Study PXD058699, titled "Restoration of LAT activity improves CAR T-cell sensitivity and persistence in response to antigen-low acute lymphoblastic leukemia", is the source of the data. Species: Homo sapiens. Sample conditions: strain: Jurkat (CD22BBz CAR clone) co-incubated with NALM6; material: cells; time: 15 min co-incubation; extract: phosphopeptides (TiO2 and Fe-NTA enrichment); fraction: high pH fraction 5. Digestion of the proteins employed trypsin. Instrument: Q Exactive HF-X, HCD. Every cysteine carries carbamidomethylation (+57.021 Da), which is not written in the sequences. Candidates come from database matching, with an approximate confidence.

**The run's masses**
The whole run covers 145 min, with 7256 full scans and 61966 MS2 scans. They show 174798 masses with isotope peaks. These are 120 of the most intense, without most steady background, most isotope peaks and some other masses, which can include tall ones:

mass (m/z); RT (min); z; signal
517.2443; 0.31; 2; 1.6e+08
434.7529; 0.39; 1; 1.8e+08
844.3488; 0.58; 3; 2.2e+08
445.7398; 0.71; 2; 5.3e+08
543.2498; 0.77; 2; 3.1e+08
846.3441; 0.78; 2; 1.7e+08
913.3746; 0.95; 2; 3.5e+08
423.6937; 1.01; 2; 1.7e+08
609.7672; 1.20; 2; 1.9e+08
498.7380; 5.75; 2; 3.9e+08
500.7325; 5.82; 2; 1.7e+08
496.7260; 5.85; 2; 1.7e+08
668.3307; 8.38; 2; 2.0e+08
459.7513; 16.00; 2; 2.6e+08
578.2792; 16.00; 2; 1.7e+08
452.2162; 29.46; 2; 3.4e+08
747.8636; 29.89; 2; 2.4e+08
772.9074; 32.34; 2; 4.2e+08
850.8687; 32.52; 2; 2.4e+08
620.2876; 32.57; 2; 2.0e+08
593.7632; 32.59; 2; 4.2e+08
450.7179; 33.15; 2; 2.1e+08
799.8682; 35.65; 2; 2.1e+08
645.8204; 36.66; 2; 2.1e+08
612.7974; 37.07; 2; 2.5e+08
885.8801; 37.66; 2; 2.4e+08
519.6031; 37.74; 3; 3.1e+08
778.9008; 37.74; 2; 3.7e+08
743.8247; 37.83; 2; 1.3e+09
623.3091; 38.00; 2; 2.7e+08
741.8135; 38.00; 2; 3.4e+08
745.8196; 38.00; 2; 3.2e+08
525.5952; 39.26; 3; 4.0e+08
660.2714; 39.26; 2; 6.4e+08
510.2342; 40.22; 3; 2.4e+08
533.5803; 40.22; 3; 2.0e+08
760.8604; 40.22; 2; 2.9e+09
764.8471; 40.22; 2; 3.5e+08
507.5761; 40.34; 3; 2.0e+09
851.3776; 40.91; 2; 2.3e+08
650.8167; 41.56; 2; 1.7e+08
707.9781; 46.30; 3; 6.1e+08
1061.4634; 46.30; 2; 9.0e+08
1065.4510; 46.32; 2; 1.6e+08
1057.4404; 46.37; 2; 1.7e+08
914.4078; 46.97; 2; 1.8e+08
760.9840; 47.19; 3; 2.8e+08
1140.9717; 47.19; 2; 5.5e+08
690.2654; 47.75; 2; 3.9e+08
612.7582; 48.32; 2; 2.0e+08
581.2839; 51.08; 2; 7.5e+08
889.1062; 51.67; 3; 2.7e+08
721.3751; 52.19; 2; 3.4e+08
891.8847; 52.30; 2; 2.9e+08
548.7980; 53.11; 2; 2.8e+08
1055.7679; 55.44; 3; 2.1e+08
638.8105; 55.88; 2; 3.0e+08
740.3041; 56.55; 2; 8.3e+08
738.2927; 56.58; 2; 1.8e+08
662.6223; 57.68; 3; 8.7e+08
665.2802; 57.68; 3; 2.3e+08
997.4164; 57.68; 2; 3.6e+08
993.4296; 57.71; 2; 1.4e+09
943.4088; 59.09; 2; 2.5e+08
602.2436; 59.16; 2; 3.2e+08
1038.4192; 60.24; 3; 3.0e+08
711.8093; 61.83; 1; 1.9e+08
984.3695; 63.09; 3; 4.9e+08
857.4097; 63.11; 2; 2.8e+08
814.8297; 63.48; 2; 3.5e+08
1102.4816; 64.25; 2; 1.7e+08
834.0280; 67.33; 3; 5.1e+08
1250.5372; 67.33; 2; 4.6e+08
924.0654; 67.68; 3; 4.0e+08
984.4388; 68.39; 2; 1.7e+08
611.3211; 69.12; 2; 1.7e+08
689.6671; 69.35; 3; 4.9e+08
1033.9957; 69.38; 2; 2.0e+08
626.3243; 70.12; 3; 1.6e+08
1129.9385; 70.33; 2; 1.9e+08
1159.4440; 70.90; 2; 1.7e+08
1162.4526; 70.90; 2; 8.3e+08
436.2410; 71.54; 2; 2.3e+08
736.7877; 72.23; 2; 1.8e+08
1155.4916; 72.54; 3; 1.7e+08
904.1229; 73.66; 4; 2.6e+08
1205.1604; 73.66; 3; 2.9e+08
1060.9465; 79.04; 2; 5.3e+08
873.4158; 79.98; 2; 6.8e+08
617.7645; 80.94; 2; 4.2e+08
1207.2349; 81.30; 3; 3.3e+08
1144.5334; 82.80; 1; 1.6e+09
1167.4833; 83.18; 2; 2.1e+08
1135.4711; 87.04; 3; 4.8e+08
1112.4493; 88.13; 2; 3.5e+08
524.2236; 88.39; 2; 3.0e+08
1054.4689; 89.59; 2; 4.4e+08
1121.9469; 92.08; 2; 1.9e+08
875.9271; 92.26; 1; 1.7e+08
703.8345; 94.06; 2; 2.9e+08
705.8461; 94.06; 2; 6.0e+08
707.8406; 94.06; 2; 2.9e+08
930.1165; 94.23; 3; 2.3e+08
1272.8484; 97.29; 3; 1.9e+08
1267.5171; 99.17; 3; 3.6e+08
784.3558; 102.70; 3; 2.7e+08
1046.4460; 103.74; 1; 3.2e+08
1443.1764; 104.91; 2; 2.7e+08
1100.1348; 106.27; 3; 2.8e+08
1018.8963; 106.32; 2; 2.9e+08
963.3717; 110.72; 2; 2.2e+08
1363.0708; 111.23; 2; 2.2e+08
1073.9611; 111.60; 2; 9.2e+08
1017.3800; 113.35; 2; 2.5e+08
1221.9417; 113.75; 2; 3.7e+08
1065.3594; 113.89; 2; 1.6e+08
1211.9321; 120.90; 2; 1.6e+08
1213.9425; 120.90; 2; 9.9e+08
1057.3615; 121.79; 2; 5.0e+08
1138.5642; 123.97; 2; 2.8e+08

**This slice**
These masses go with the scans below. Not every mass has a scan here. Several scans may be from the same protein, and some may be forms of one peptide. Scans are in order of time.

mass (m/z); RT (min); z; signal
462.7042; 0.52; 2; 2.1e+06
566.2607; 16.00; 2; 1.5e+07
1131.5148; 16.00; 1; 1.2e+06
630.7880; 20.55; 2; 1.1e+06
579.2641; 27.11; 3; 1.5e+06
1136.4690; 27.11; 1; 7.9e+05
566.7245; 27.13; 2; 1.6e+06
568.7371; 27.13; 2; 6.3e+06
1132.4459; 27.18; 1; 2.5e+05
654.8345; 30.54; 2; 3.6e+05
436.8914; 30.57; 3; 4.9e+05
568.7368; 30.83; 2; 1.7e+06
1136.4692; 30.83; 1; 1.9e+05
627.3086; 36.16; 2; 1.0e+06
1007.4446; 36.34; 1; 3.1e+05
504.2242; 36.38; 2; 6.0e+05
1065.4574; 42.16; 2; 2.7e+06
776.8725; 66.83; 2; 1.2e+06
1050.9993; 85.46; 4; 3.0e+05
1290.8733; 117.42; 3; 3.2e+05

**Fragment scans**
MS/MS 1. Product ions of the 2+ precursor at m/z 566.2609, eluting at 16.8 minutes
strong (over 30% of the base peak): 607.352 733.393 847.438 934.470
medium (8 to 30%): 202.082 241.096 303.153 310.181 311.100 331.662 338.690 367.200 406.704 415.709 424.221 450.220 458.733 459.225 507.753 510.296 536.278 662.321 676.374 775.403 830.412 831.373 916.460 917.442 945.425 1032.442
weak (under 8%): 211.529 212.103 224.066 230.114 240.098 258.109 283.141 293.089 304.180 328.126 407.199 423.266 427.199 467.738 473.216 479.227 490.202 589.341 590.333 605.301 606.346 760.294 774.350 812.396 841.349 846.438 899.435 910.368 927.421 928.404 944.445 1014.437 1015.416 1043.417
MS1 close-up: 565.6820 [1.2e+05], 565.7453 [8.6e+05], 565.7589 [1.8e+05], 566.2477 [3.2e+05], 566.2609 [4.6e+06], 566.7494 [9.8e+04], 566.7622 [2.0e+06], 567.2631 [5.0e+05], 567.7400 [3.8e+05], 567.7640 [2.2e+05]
Peak labels: y2 (310.181); y3 (423.266); y4 (510.296); y5 (607.352); y5++ (304.180); y6 (774.350); y7 (831.373); y8 (945.425); y8++ (473.216); y9 (1032.442); y5-H2O (589.341); y5-NH3 (590.333); y6-H3PO4 (676.374); y6-H3PO4++ (338.690); y7-H3PO4 (733.393); y7-H3PO4++ (367.200); y8-H3PO4 (847.438); y8-H2O (927.421); y8-NH3 (928.404); y8-H3PO4++ (424.221); y9-H3PO4 (934.470); y9-H2O (1014.437); y9-NH3 (1015.416); y9-H3PO4++ (467.738); b3-H2O (283.141); b5-H3PO4 (427.199); internal SN (202.082)
Ranked matches:
1. VSNGS[Phospho]PSLER[Label:13C(6)]: 0.99

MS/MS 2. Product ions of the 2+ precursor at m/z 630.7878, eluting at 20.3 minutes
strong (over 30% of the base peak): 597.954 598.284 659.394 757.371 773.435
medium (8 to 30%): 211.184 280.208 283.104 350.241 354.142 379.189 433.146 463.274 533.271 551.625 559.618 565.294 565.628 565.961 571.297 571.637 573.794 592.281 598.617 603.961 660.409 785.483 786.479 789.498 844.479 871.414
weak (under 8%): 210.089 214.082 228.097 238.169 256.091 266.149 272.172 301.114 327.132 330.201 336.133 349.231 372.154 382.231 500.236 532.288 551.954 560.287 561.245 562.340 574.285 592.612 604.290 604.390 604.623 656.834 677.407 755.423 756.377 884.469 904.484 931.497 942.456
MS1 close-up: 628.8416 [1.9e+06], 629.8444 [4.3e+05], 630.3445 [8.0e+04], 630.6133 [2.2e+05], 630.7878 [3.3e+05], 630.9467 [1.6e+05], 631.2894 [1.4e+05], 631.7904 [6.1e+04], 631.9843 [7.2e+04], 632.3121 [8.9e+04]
Peak labels: y2 (280.208); y4 (561.245); y6 (757.371); y6++ (379.189); y7 (871.414); y8 (942.456); y3-H3PO4 (349.231); y4-H3PO4 (463.274); y5-H3PO4 (562.340); y6-H3PO4 (659.394); y6-H3PO4++ (330.201); y7-H3PO4 (773.435); y8-H3PO4 (844.479); y9-H3PO4 (931.497); b3-H2O (214.082); b4-H2O (301.114); b5-H2O (372.154)
Ranked matches:
1. GSSSANPVNS[Phospho]VR[Label:13C(6)]: 0.99

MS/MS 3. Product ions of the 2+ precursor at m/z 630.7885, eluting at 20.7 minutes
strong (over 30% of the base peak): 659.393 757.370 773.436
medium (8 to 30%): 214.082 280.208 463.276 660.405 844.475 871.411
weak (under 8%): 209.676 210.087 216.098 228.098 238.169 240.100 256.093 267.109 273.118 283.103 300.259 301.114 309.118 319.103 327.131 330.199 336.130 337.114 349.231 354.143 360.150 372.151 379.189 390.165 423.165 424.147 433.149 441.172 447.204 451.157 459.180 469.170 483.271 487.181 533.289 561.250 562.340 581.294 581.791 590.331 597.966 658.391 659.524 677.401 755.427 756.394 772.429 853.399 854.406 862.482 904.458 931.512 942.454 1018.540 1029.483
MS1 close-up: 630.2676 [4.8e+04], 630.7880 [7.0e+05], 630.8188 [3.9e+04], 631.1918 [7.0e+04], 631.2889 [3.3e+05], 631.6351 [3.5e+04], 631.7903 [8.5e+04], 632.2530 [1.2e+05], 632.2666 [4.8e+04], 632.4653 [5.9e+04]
Same precursor as scan 2 and at about the same time. The peaks in common include scan 2's y2, y4, y6, y6++, y7 and y8.
Peak labels: y2 (280.208); y3 (447.204); y4 (561.250); y6 (757.370); y6++ (379.189); y7 (871.411); y8 (942.454); y9 (1029.483); b5 (390.165); y3-H3PO4 (349.231); y4-H3PO4 (463.276); y5-H3PO4 (562.340); y6-H3PO4 (659.393); y6-H3PO4++ (330.199); y7-H3PO4 (773.436); y7-H2O (853.399); y8-H3PO4 (844.475); y9-H3PO4 (931.512); y10-H3PO4 (1018.540); b3-H2O (214.082); b4-H2O (301.114); b5-H2O (372.151); b6-NH3 (487.181); p-H3PO4++ (581.791); internal SAN (273.118); internal SSAN (360.150)
Ranked matches:
1. GSSSANPVNS[Phospho]VR[Label:13C(6)]: 0.99

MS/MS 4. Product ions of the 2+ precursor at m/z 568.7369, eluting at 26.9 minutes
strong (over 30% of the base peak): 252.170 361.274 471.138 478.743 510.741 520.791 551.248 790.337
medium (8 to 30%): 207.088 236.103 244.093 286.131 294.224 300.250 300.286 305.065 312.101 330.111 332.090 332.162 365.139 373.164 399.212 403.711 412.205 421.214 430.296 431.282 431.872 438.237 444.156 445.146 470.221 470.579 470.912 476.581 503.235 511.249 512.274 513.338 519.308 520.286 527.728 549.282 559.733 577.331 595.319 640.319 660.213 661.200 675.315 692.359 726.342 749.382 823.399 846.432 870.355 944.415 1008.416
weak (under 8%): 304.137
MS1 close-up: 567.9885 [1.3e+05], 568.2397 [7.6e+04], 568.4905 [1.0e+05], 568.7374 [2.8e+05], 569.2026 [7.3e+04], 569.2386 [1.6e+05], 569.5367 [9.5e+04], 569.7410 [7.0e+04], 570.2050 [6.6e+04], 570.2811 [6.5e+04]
Peak labels: y3 (361.274); y5 (675.315); y6 (790.337); y8 (1008.416); y4-H3PO4 (430.296); y4-NH3 (511.249); y5-H3PO4 (577.331); y6-H3PO4 (692.359); y6-CH4SO (726.342); y7-H3PO4 (823.399); y7-H3PO4++ (412.205); y8-CH4SO (944.415); b3-NH3 (330.111); b4-H2O (444.156); b4-NH3 (445.146); p-H2O++ (559.733)
Ranked matches:
1. QSMDM[Oxidation]S[Phospho]PIK[Label:2H(4)]: 0.99

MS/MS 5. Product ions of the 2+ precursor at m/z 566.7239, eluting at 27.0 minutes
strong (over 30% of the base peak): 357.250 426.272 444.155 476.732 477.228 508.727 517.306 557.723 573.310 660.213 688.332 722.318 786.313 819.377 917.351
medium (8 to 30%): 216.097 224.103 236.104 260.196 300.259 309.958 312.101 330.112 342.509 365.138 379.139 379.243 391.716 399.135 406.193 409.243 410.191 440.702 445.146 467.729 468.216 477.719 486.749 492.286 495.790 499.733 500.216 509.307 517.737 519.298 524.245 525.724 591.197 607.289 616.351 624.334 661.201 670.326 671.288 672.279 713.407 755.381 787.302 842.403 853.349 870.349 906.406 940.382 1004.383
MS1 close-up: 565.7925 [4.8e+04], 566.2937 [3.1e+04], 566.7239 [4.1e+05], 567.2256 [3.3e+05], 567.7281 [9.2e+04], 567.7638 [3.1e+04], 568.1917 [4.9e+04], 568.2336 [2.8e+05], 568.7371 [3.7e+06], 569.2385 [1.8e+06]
Compared with scan 4, the neutral mass is about 4.03 Da lighter. Moved by the same mass: that scan's y3 to 357.250, y5 to 671.288, y6 to 786.313, y8 to 1004.383.
Peak labels: y2 (260.196); y3 (357.250); y4 (524.245); y5 (671.288); y6 (786.313); y7 (917.351); y8 (1004.383); b2 (216.097); y4-H3PO4 (426.272); y5-H3PO4 (573.310); y5-CH4SO (607.289); y6-H3PO4 (688.332); y7-H3PO4 (819.377); y7-CH4SO (853.349); y7-H3PO4++ (410.191); y8-H3PO4 (906.406); y8-CH4SO (940.382); b3-NH3 (330.112); b4-H2O (444.155); b4-NH3 (445.146); b5-H2O (591.197); p-H3PO4++ (517.737); p-H2O++ (557.723)
Ranked matches:
1. QSMDM[Oxidation]S[Phospho]PIK: 0.99

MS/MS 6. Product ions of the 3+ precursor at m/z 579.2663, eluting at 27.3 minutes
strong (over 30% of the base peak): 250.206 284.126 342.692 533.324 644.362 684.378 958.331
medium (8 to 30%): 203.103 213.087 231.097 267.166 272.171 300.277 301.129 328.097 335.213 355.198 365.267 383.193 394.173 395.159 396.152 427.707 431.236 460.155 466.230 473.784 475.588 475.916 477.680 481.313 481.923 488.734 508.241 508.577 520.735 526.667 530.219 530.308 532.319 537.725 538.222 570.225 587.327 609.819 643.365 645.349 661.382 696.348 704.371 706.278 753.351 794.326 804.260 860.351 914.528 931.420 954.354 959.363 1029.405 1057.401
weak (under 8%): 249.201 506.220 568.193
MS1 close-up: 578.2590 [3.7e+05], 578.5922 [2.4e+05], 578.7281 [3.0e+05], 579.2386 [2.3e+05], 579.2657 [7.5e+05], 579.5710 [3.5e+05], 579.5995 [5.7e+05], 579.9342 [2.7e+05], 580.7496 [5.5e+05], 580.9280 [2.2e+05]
Peak labels: y2 (250.206); y5 (533.324); y5++ (267.166); y6 (661.382); y9 (914.528); y14++ (753.351); b2 (231.097); y6-H2O (643.365); y6-NH3 (644.362); y14-H3PO4++ (704.371); b2-H2O (213.087); b7-H2O (804.260); b9-H2O (958.331); b10-H2O (1057.401); a2 (203.103); internal PAD (284.126); internal PADV (383.193)
Ranked matches:
1. ETGTEHS[Phospho]PGVQPADVK[Label:2H(4)]: 0.70
2. ETGT[Phospho]EHSPGVQPADVK[Label:2H(4)]: 0.15

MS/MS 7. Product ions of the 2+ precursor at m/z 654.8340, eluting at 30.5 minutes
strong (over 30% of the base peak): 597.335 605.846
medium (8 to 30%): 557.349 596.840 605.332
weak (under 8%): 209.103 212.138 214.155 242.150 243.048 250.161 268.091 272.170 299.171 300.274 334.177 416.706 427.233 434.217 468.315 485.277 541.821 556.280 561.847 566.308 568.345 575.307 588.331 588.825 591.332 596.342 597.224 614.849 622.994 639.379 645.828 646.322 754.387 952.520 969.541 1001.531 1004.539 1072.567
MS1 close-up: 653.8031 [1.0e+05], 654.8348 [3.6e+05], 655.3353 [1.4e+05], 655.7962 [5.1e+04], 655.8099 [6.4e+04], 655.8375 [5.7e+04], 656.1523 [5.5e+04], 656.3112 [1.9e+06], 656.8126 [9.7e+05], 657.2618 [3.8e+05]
Peak labels: y5 (754.387); b2 (242.150); b3 (299.171); b4 (427.233); y2-H3PO4 (250.161); y8-H3PO4 (969.541); y8-H3PO4++ (485.277); y9-H3PO4++ (541.821); a2 (214.155); p-H3PO4++ (605.846); p-H2O++ (645.828); p-NH3++ (646.322)
Ranked matches:
1. QLGQQPFR[Label:13C(6)]S[Phospho]R[Label:13C(6)]: 0.85
2. something unlisted: 0.15

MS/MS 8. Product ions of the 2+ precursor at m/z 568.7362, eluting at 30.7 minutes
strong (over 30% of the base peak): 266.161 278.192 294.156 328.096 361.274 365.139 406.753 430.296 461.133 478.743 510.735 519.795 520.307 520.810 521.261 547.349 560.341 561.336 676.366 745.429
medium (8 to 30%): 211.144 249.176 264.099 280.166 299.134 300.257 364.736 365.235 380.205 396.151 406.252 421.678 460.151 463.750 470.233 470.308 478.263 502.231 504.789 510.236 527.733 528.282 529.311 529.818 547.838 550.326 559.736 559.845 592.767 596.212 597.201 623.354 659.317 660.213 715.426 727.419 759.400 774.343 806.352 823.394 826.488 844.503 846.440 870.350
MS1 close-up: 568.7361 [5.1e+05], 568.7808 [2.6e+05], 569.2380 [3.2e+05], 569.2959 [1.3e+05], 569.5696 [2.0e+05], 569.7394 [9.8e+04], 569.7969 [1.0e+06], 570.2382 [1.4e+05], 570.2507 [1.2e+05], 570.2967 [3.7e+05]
Peak labels: y3 (361.274); y4 (528.282); y5 (659.317); y6 (774.343); y4-H3PO4 (430.296); y5-H3PO4 (561.336); y6-H3PO4 (676.366); y7-H3PO4 (823.394); b3-CH4SO (299.134); b4-H2O (460.151); b4-NH3 (461.133); p-H2O++ (559.736)
Ranked matches:
1. QSM[Oxidation]DMS[Phospho]PIK[Label:2H(4)]: 0.99

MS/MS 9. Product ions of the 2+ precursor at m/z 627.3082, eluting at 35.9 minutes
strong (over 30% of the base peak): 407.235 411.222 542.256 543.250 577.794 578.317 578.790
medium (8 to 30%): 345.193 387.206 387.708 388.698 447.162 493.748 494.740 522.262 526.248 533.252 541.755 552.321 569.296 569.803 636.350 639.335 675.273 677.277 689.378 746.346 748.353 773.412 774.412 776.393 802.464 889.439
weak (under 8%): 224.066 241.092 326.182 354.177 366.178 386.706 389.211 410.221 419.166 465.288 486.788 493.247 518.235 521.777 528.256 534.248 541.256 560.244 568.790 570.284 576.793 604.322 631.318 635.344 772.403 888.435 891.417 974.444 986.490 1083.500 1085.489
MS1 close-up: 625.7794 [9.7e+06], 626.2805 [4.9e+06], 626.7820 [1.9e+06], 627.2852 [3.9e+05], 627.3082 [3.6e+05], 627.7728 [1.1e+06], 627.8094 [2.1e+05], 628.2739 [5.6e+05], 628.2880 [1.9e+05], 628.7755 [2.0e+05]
Peak labels: y4 (465.288); y5 (552.321); y6 (689.378); y6++ (345.193); y7 (802.464); y9++ (486.788); b3-H3PO4 (241.092); b4-H3PO4 (354.177); b6-H3PO4 (604.322); p-H3PO4++ (578.317)
Ranked matches:
1. S[Phospho]NGLIHSANVR[Label:13C(6)]: 0.90

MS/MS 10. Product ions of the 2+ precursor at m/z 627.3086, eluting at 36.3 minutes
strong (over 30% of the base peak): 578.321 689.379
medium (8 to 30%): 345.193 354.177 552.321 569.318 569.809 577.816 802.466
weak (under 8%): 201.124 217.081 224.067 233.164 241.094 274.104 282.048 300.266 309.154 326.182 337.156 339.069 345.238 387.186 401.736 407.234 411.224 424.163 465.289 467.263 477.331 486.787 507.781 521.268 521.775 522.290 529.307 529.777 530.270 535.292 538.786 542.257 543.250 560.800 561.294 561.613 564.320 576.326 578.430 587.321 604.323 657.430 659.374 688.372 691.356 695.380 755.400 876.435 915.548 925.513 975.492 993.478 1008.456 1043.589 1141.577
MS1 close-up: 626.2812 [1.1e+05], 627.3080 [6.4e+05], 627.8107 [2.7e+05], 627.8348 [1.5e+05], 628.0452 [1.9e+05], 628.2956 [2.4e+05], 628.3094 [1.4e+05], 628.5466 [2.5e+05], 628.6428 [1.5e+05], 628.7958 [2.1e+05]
The same precursor as scan 9 and at about the same time. Recurring here: that scan's y4, y5, y6, y6++, y7 and y9++.
Peak labels: y4 (465.289); y5 (552.321); y6 (689.379); y6++ (345.193); y7 (802.466); y7++ (401.736); y8 (915.548); y9++ (486.787); b2 (282.048); b3 (339.069); y5-NH3 (535.292); b3-H3PO4 (241.094); b4-H3PO4 (354.177); b5-H3PO4 (467.263); b6-H3PO4 (604.323); b7-H3PO4 (691.356); b9-H3PO4 (876.435); b10-H3PO4 (975.492); p-H3PO4++ (578.321)
Ranked matches:
1. S[Phospho]NGLIHSANVR[Label:13C(6)]: 0.99

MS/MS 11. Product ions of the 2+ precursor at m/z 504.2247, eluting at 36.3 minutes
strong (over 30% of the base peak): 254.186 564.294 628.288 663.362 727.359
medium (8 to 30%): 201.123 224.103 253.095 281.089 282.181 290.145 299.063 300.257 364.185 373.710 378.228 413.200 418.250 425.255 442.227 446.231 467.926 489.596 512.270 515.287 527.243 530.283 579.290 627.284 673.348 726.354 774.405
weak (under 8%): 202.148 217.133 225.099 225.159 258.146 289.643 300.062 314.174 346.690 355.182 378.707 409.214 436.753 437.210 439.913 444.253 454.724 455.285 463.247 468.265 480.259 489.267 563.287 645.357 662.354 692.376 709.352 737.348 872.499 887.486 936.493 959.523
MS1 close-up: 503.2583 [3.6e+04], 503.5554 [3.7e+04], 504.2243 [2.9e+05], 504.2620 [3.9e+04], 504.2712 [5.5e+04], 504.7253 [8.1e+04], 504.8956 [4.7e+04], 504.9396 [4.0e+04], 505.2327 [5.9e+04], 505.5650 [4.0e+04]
Peak labels: y3 (413.200); y4 (527.243); y5 (628.288); y6 (727.359); y6++ (364.185); b2 (281.089); y4-CH4SO (463.247); y5-CH4SO (564.294); y6-CH4SO (663.362); y6-H2O (709.352); y6-H2O++ (355.182); b3-H3PO4 (282.181); a2 (253.095)
Ranked matches:
1. S[Phospho]IVTNM[Oxidation]DK[Label:2H(4)]: 0.98

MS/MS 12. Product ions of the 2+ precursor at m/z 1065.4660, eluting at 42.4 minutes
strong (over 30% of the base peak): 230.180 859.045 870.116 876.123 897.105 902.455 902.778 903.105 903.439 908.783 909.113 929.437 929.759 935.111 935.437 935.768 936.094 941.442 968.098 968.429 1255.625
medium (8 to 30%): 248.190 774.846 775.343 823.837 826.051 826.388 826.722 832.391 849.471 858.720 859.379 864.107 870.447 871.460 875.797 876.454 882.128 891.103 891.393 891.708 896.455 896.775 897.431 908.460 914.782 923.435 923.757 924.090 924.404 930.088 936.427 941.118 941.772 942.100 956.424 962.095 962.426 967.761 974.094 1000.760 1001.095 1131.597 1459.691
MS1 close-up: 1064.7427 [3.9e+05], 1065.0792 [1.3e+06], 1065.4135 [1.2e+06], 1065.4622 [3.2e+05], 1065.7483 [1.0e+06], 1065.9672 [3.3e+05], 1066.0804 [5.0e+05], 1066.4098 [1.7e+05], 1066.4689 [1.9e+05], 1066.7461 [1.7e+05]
Peak labels: y2 (248.190); y8 (849.471); y11 (1131.597); y2-H2O (230.180); y15-H3PO4 (1459.691)
Ranked matches:
1. TEENVSDGS[Phospho]PNAGSVEQTPK[Label:2H(4)]: 0.15
2. TEENVSDGSPNAGSVEQT[Phospho]PK[Label:2H(4)]: 0.15
3. TEENVS[Phospho]DGSPNAGSVEQTPK[Label:2H(4)]: 0.10
4. T[Phospho]EENVSDGSPNAGSVEQTPK[Label:2H(4)]: 0.05
5. something unlisted: 0.55

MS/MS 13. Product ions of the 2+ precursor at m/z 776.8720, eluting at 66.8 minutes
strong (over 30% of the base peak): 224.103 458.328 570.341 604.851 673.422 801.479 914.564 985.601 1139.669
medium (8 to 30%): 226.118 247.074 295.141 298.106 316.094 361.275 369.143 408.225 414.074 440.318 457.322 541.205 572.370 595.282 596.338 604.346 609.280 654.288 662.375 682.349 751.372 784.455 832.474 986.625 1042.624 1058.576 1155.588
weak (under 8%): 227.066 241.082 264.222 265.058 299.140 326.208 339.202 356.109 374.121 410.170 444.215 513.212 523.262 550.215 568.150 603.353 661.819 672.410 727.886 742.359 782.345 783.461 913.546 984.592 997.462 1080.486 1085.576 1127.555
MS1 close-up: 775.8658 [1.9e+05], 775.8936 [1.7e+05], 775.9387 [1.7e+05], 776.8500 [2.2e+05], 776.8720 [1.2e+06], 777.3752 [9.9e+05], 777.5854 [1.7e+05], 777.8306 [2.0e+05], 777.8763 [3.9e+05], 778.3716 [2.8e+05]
Peak labels: y2 (264.222); y3 (361.275); y4 (458.328); y5 (572.370); y6 (673.422); y7 (801.479); y8 (914.564); y9 (985.601); y10 (1042.624); y11 (1139.669); y11++ (570.341); b2 (247.074); b3 (414.074); b5 (568.150); y4-H2O (440.318); y7-H2O (783.461); y7-NH3 (784.455); y12-H3PO4++ (604.851); y13-H3PO4++ (662.375); b3-H3PO4 (316.094); b6-H3PO4 (541.205); b7-H3PO4 (654.288); b8-H3PO4 (782.345); p-H3PO4++ (727.886); internal PGA (226.118); internal S[Phospho]P (265.058); internal PGAL (339.202)
Ranked matches:
1. MDS[Phospho]PGALQTNPPLK[Label:2H(4)]: 0.99

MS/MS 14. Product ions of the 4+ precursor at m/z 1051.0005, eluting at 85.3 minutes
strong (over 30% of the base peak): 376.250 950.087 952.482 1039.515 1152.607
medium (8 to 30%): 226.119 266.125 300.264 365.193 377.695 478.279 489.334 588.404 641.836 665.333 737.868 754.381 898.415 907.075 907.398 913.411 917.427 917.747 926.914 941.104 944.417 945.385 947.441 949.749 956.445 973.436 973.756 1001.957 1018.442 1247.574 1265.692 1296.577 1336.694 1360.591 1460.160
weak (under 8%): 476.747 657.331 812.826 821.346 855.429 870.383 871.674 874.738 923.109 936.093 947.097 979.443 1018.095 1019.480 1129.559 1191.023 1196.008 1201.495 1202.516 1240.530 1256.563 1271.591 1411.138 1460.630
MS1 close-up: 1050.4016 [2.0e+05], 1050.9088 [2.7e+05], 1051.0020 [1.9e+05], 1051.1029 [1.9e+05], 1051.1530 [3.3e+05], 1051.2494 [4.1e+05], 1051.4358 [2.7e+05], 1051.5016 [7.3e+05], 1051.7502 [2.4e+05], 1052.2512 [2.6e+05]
Peak labels: y5 (657.331); y6 (754.381); y6++ (377.695); y7 (855.429); y8 (952.482); y8++ (476.747); y9 (1039.515); y10 (1152.607); y11 (1265.692); b15++ (821.346); b24+++ (870.383); b27+++ (979.443); b15-NH3++ (812.826); b19-H3PO4++ (1019.480); b24-NH3++ (1296.577); b25-NH3++ (1360.591); b27-NH3++ (1460.160)
Ranked matches:
1. QLS[Phospho]ADSAEAHSAHQQPPHYTTSALQQALLSPTPPDYTR[Label:13C(6)]: 0.30
2. QLSADS[Phospho]AEAHSAHQQPPHYTTSALQQALLSPTPPDYTR[Label:13C(6)]: 0.25
3. QLSADSAEAHS[Phospho]AHQQPPHYTTSALQQALLSPTPPDYTR[Label:13C(6)]: 0.15
4. QLSADSAEAHSAHQQPPHY[Phospho]TTSALQQALLSPTPPDYTR[Label:13C(6)]: 0.05
5. something unlisted: 0.25

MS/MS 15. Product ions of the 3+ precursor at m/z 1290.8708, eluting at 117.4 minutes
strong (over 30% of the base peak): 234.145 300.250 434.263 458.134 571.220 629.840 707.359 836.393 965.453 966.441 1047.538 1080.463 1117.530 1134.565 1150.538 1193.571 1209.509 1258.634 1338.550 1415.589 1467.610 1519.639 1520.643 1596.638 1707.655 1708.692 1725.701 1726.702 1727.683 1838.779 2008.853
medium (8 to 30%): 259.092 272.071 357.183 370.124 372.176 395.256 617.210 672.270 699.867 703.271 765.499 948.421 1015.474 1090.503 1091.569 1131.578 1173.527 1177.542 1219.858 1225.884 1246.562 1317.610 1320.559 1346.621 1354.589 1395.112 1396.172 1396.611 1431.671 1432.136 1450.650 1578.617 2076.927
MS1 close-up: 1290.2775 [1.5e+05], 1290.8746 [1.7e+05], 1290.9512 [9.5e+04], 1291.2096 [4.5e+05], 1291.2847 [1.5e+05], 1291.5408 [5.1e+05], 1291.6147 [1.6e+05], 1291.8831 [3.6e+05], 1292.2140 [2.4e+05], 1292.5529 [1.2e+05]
Peak labels: y2 (234.145); y4 (434.263); y7 (707.359); y8 (836.393); y9 (965.453); y10 (1080.463); y11 (1209.509); y12 (1338.550); y13 (1467.610); y14 (1596.638); y15 (1725.701); y16 (1838.779); y18 (2008.853); y25++ (1395.112); y9-NH3 (948.421); y12-H2O (1320.559); y14-H2O (1578.617); y15-H2O (1707.655); y24-H3PO4++ (1317.610); y26-H2O++ (1450.650); b2-NH3 (272.071); b4-NH3 (458.134); b5-NH3 (571.220); b6-NH3 (672.270); internal EE (259.092); internal IEE (372.176); y15 M+1 (1726.702)
Ranked matches:
1. QCEGITS[Phospho]PEGSKS[Phospho]IVEGIIEEEEEDEEGSESISK: 0.60
2. QCEGITS[Phospho]PEGS[Phospho]KSIVEGIIEEEEEDEEGSESISK: 0.25
3. something unlisted: 0.15

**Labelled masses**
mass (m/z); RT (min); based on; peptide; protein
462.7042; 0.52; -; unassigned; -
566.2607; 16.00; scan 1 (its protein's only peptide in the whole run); VSNGS[Phospho]PSLER[Label:13C(6)]; CDKN1B (rests on one peptide)
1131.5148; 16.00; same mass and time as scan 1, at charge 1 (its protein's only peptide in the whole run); VSNGS[Phospho]PSLER[Label:13C(6)]; CDKN1B (rests on one peptide)
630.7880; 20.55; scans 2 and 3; GSSSANPVNS[Phospho]VR[Label:13C(6)]; KIF2C
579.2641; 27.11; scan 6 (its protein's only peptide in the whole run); ETGTEHS[Phospho]PGVQPADVK[Label:2H(4)] (site uncertain); AAMDC (rests on one peptide)
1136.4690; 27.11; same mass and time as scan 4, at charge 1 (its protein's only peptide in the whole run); QSMDM[Oxidation]S[Phospho]PIK[Label:2H(4)]; DHX8 (rests on one peptide)
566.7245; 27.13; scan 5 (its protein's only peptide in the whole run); QSMDM[Oxidation]S[Phospho]PIK; DHX8 (rests on one peptide)
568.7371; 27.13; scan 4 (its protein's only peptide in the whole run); QSMDM[Oxidation]S[Phospho]PIK[Label:2H(4)]; DHX8 (rests on one peptide)
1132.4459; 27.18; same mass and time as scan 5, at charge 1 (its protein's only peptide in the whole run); QSMDM[Oxidation]S[Phospho]PIK; DHX8 (rests on one peptide)
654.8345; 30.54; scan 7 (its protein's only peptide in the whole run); QLGQQPFR[Label:13C(6)]S[Phospho]R[Label:13C(6)]; SIK3 (rests on one peptide)
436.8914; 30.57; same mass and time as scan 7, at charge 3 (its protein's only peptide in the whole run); QLGQQPFR[Label:13C(6)]S[Phospho]R[Label:13C(6)]; SIK3 (rests on one peptide)
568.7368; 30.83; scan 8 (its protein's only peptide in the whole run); QSM[Oxidation]DMS[Phospho]PIK[Label:2H(4)]; DHX8 (rests on one peptide)
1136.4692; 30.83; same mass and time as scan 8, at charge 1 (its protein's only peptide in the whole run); QSM[Oxidation]DMS[Phospho]PIK[Label:2H(4)]; DHX8 (rests on one peptide)
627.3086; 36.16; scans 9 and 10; S[Phospho]NGLIHSANVR[Label:13C(6)]; KIF2C
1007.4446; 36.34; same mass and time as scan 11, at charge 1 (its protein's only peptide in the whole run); S[Phospho]IVTNM[Oxidation]DK[Label:2H(4)]; NCKAP1L (rests on one peptide)
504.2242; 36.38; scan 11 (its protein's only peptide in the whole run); S[Phospho]IVTNM[Oxidation]DK[Label:2H(4)]; NCKAP1L (rests on one peptide)
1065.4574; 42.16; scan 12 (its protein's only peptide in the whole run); TEENVSDGS[Phospho]PNAGSVEQTPK[Label:2H(4)] (only a guess); CDKN1B, if the peptide is right (rests on one peptide)
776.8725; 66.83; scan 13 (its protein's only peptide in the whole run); MDS[Phospho]PGALQTNPPLK[Label:2H(4)]; TRAF3 (rests on one peptide)
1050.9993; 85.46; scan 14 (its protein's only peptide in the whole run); QLS[Phospho]ADSAEAHSAHQQPPHYTTSALQQALLSPTPPDYTR[Label:13C(6)] (only a guess); SIK3 (or a close relative), if the peptide is right (rests on one peptide)
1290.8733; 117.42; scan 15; QCEGITS[Phospho]PEGSKS[Phospho]IVEGIIEEEEEDEEGSESISK (site uncertain); PPME1

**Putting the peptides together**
- Scans 2, 3, 9 and 10: 2 peptides of Kinesin-like protein KIF2C (KIF2C, Q99661). These scans cover residues 22-32 and 178-189 of its 725 residues.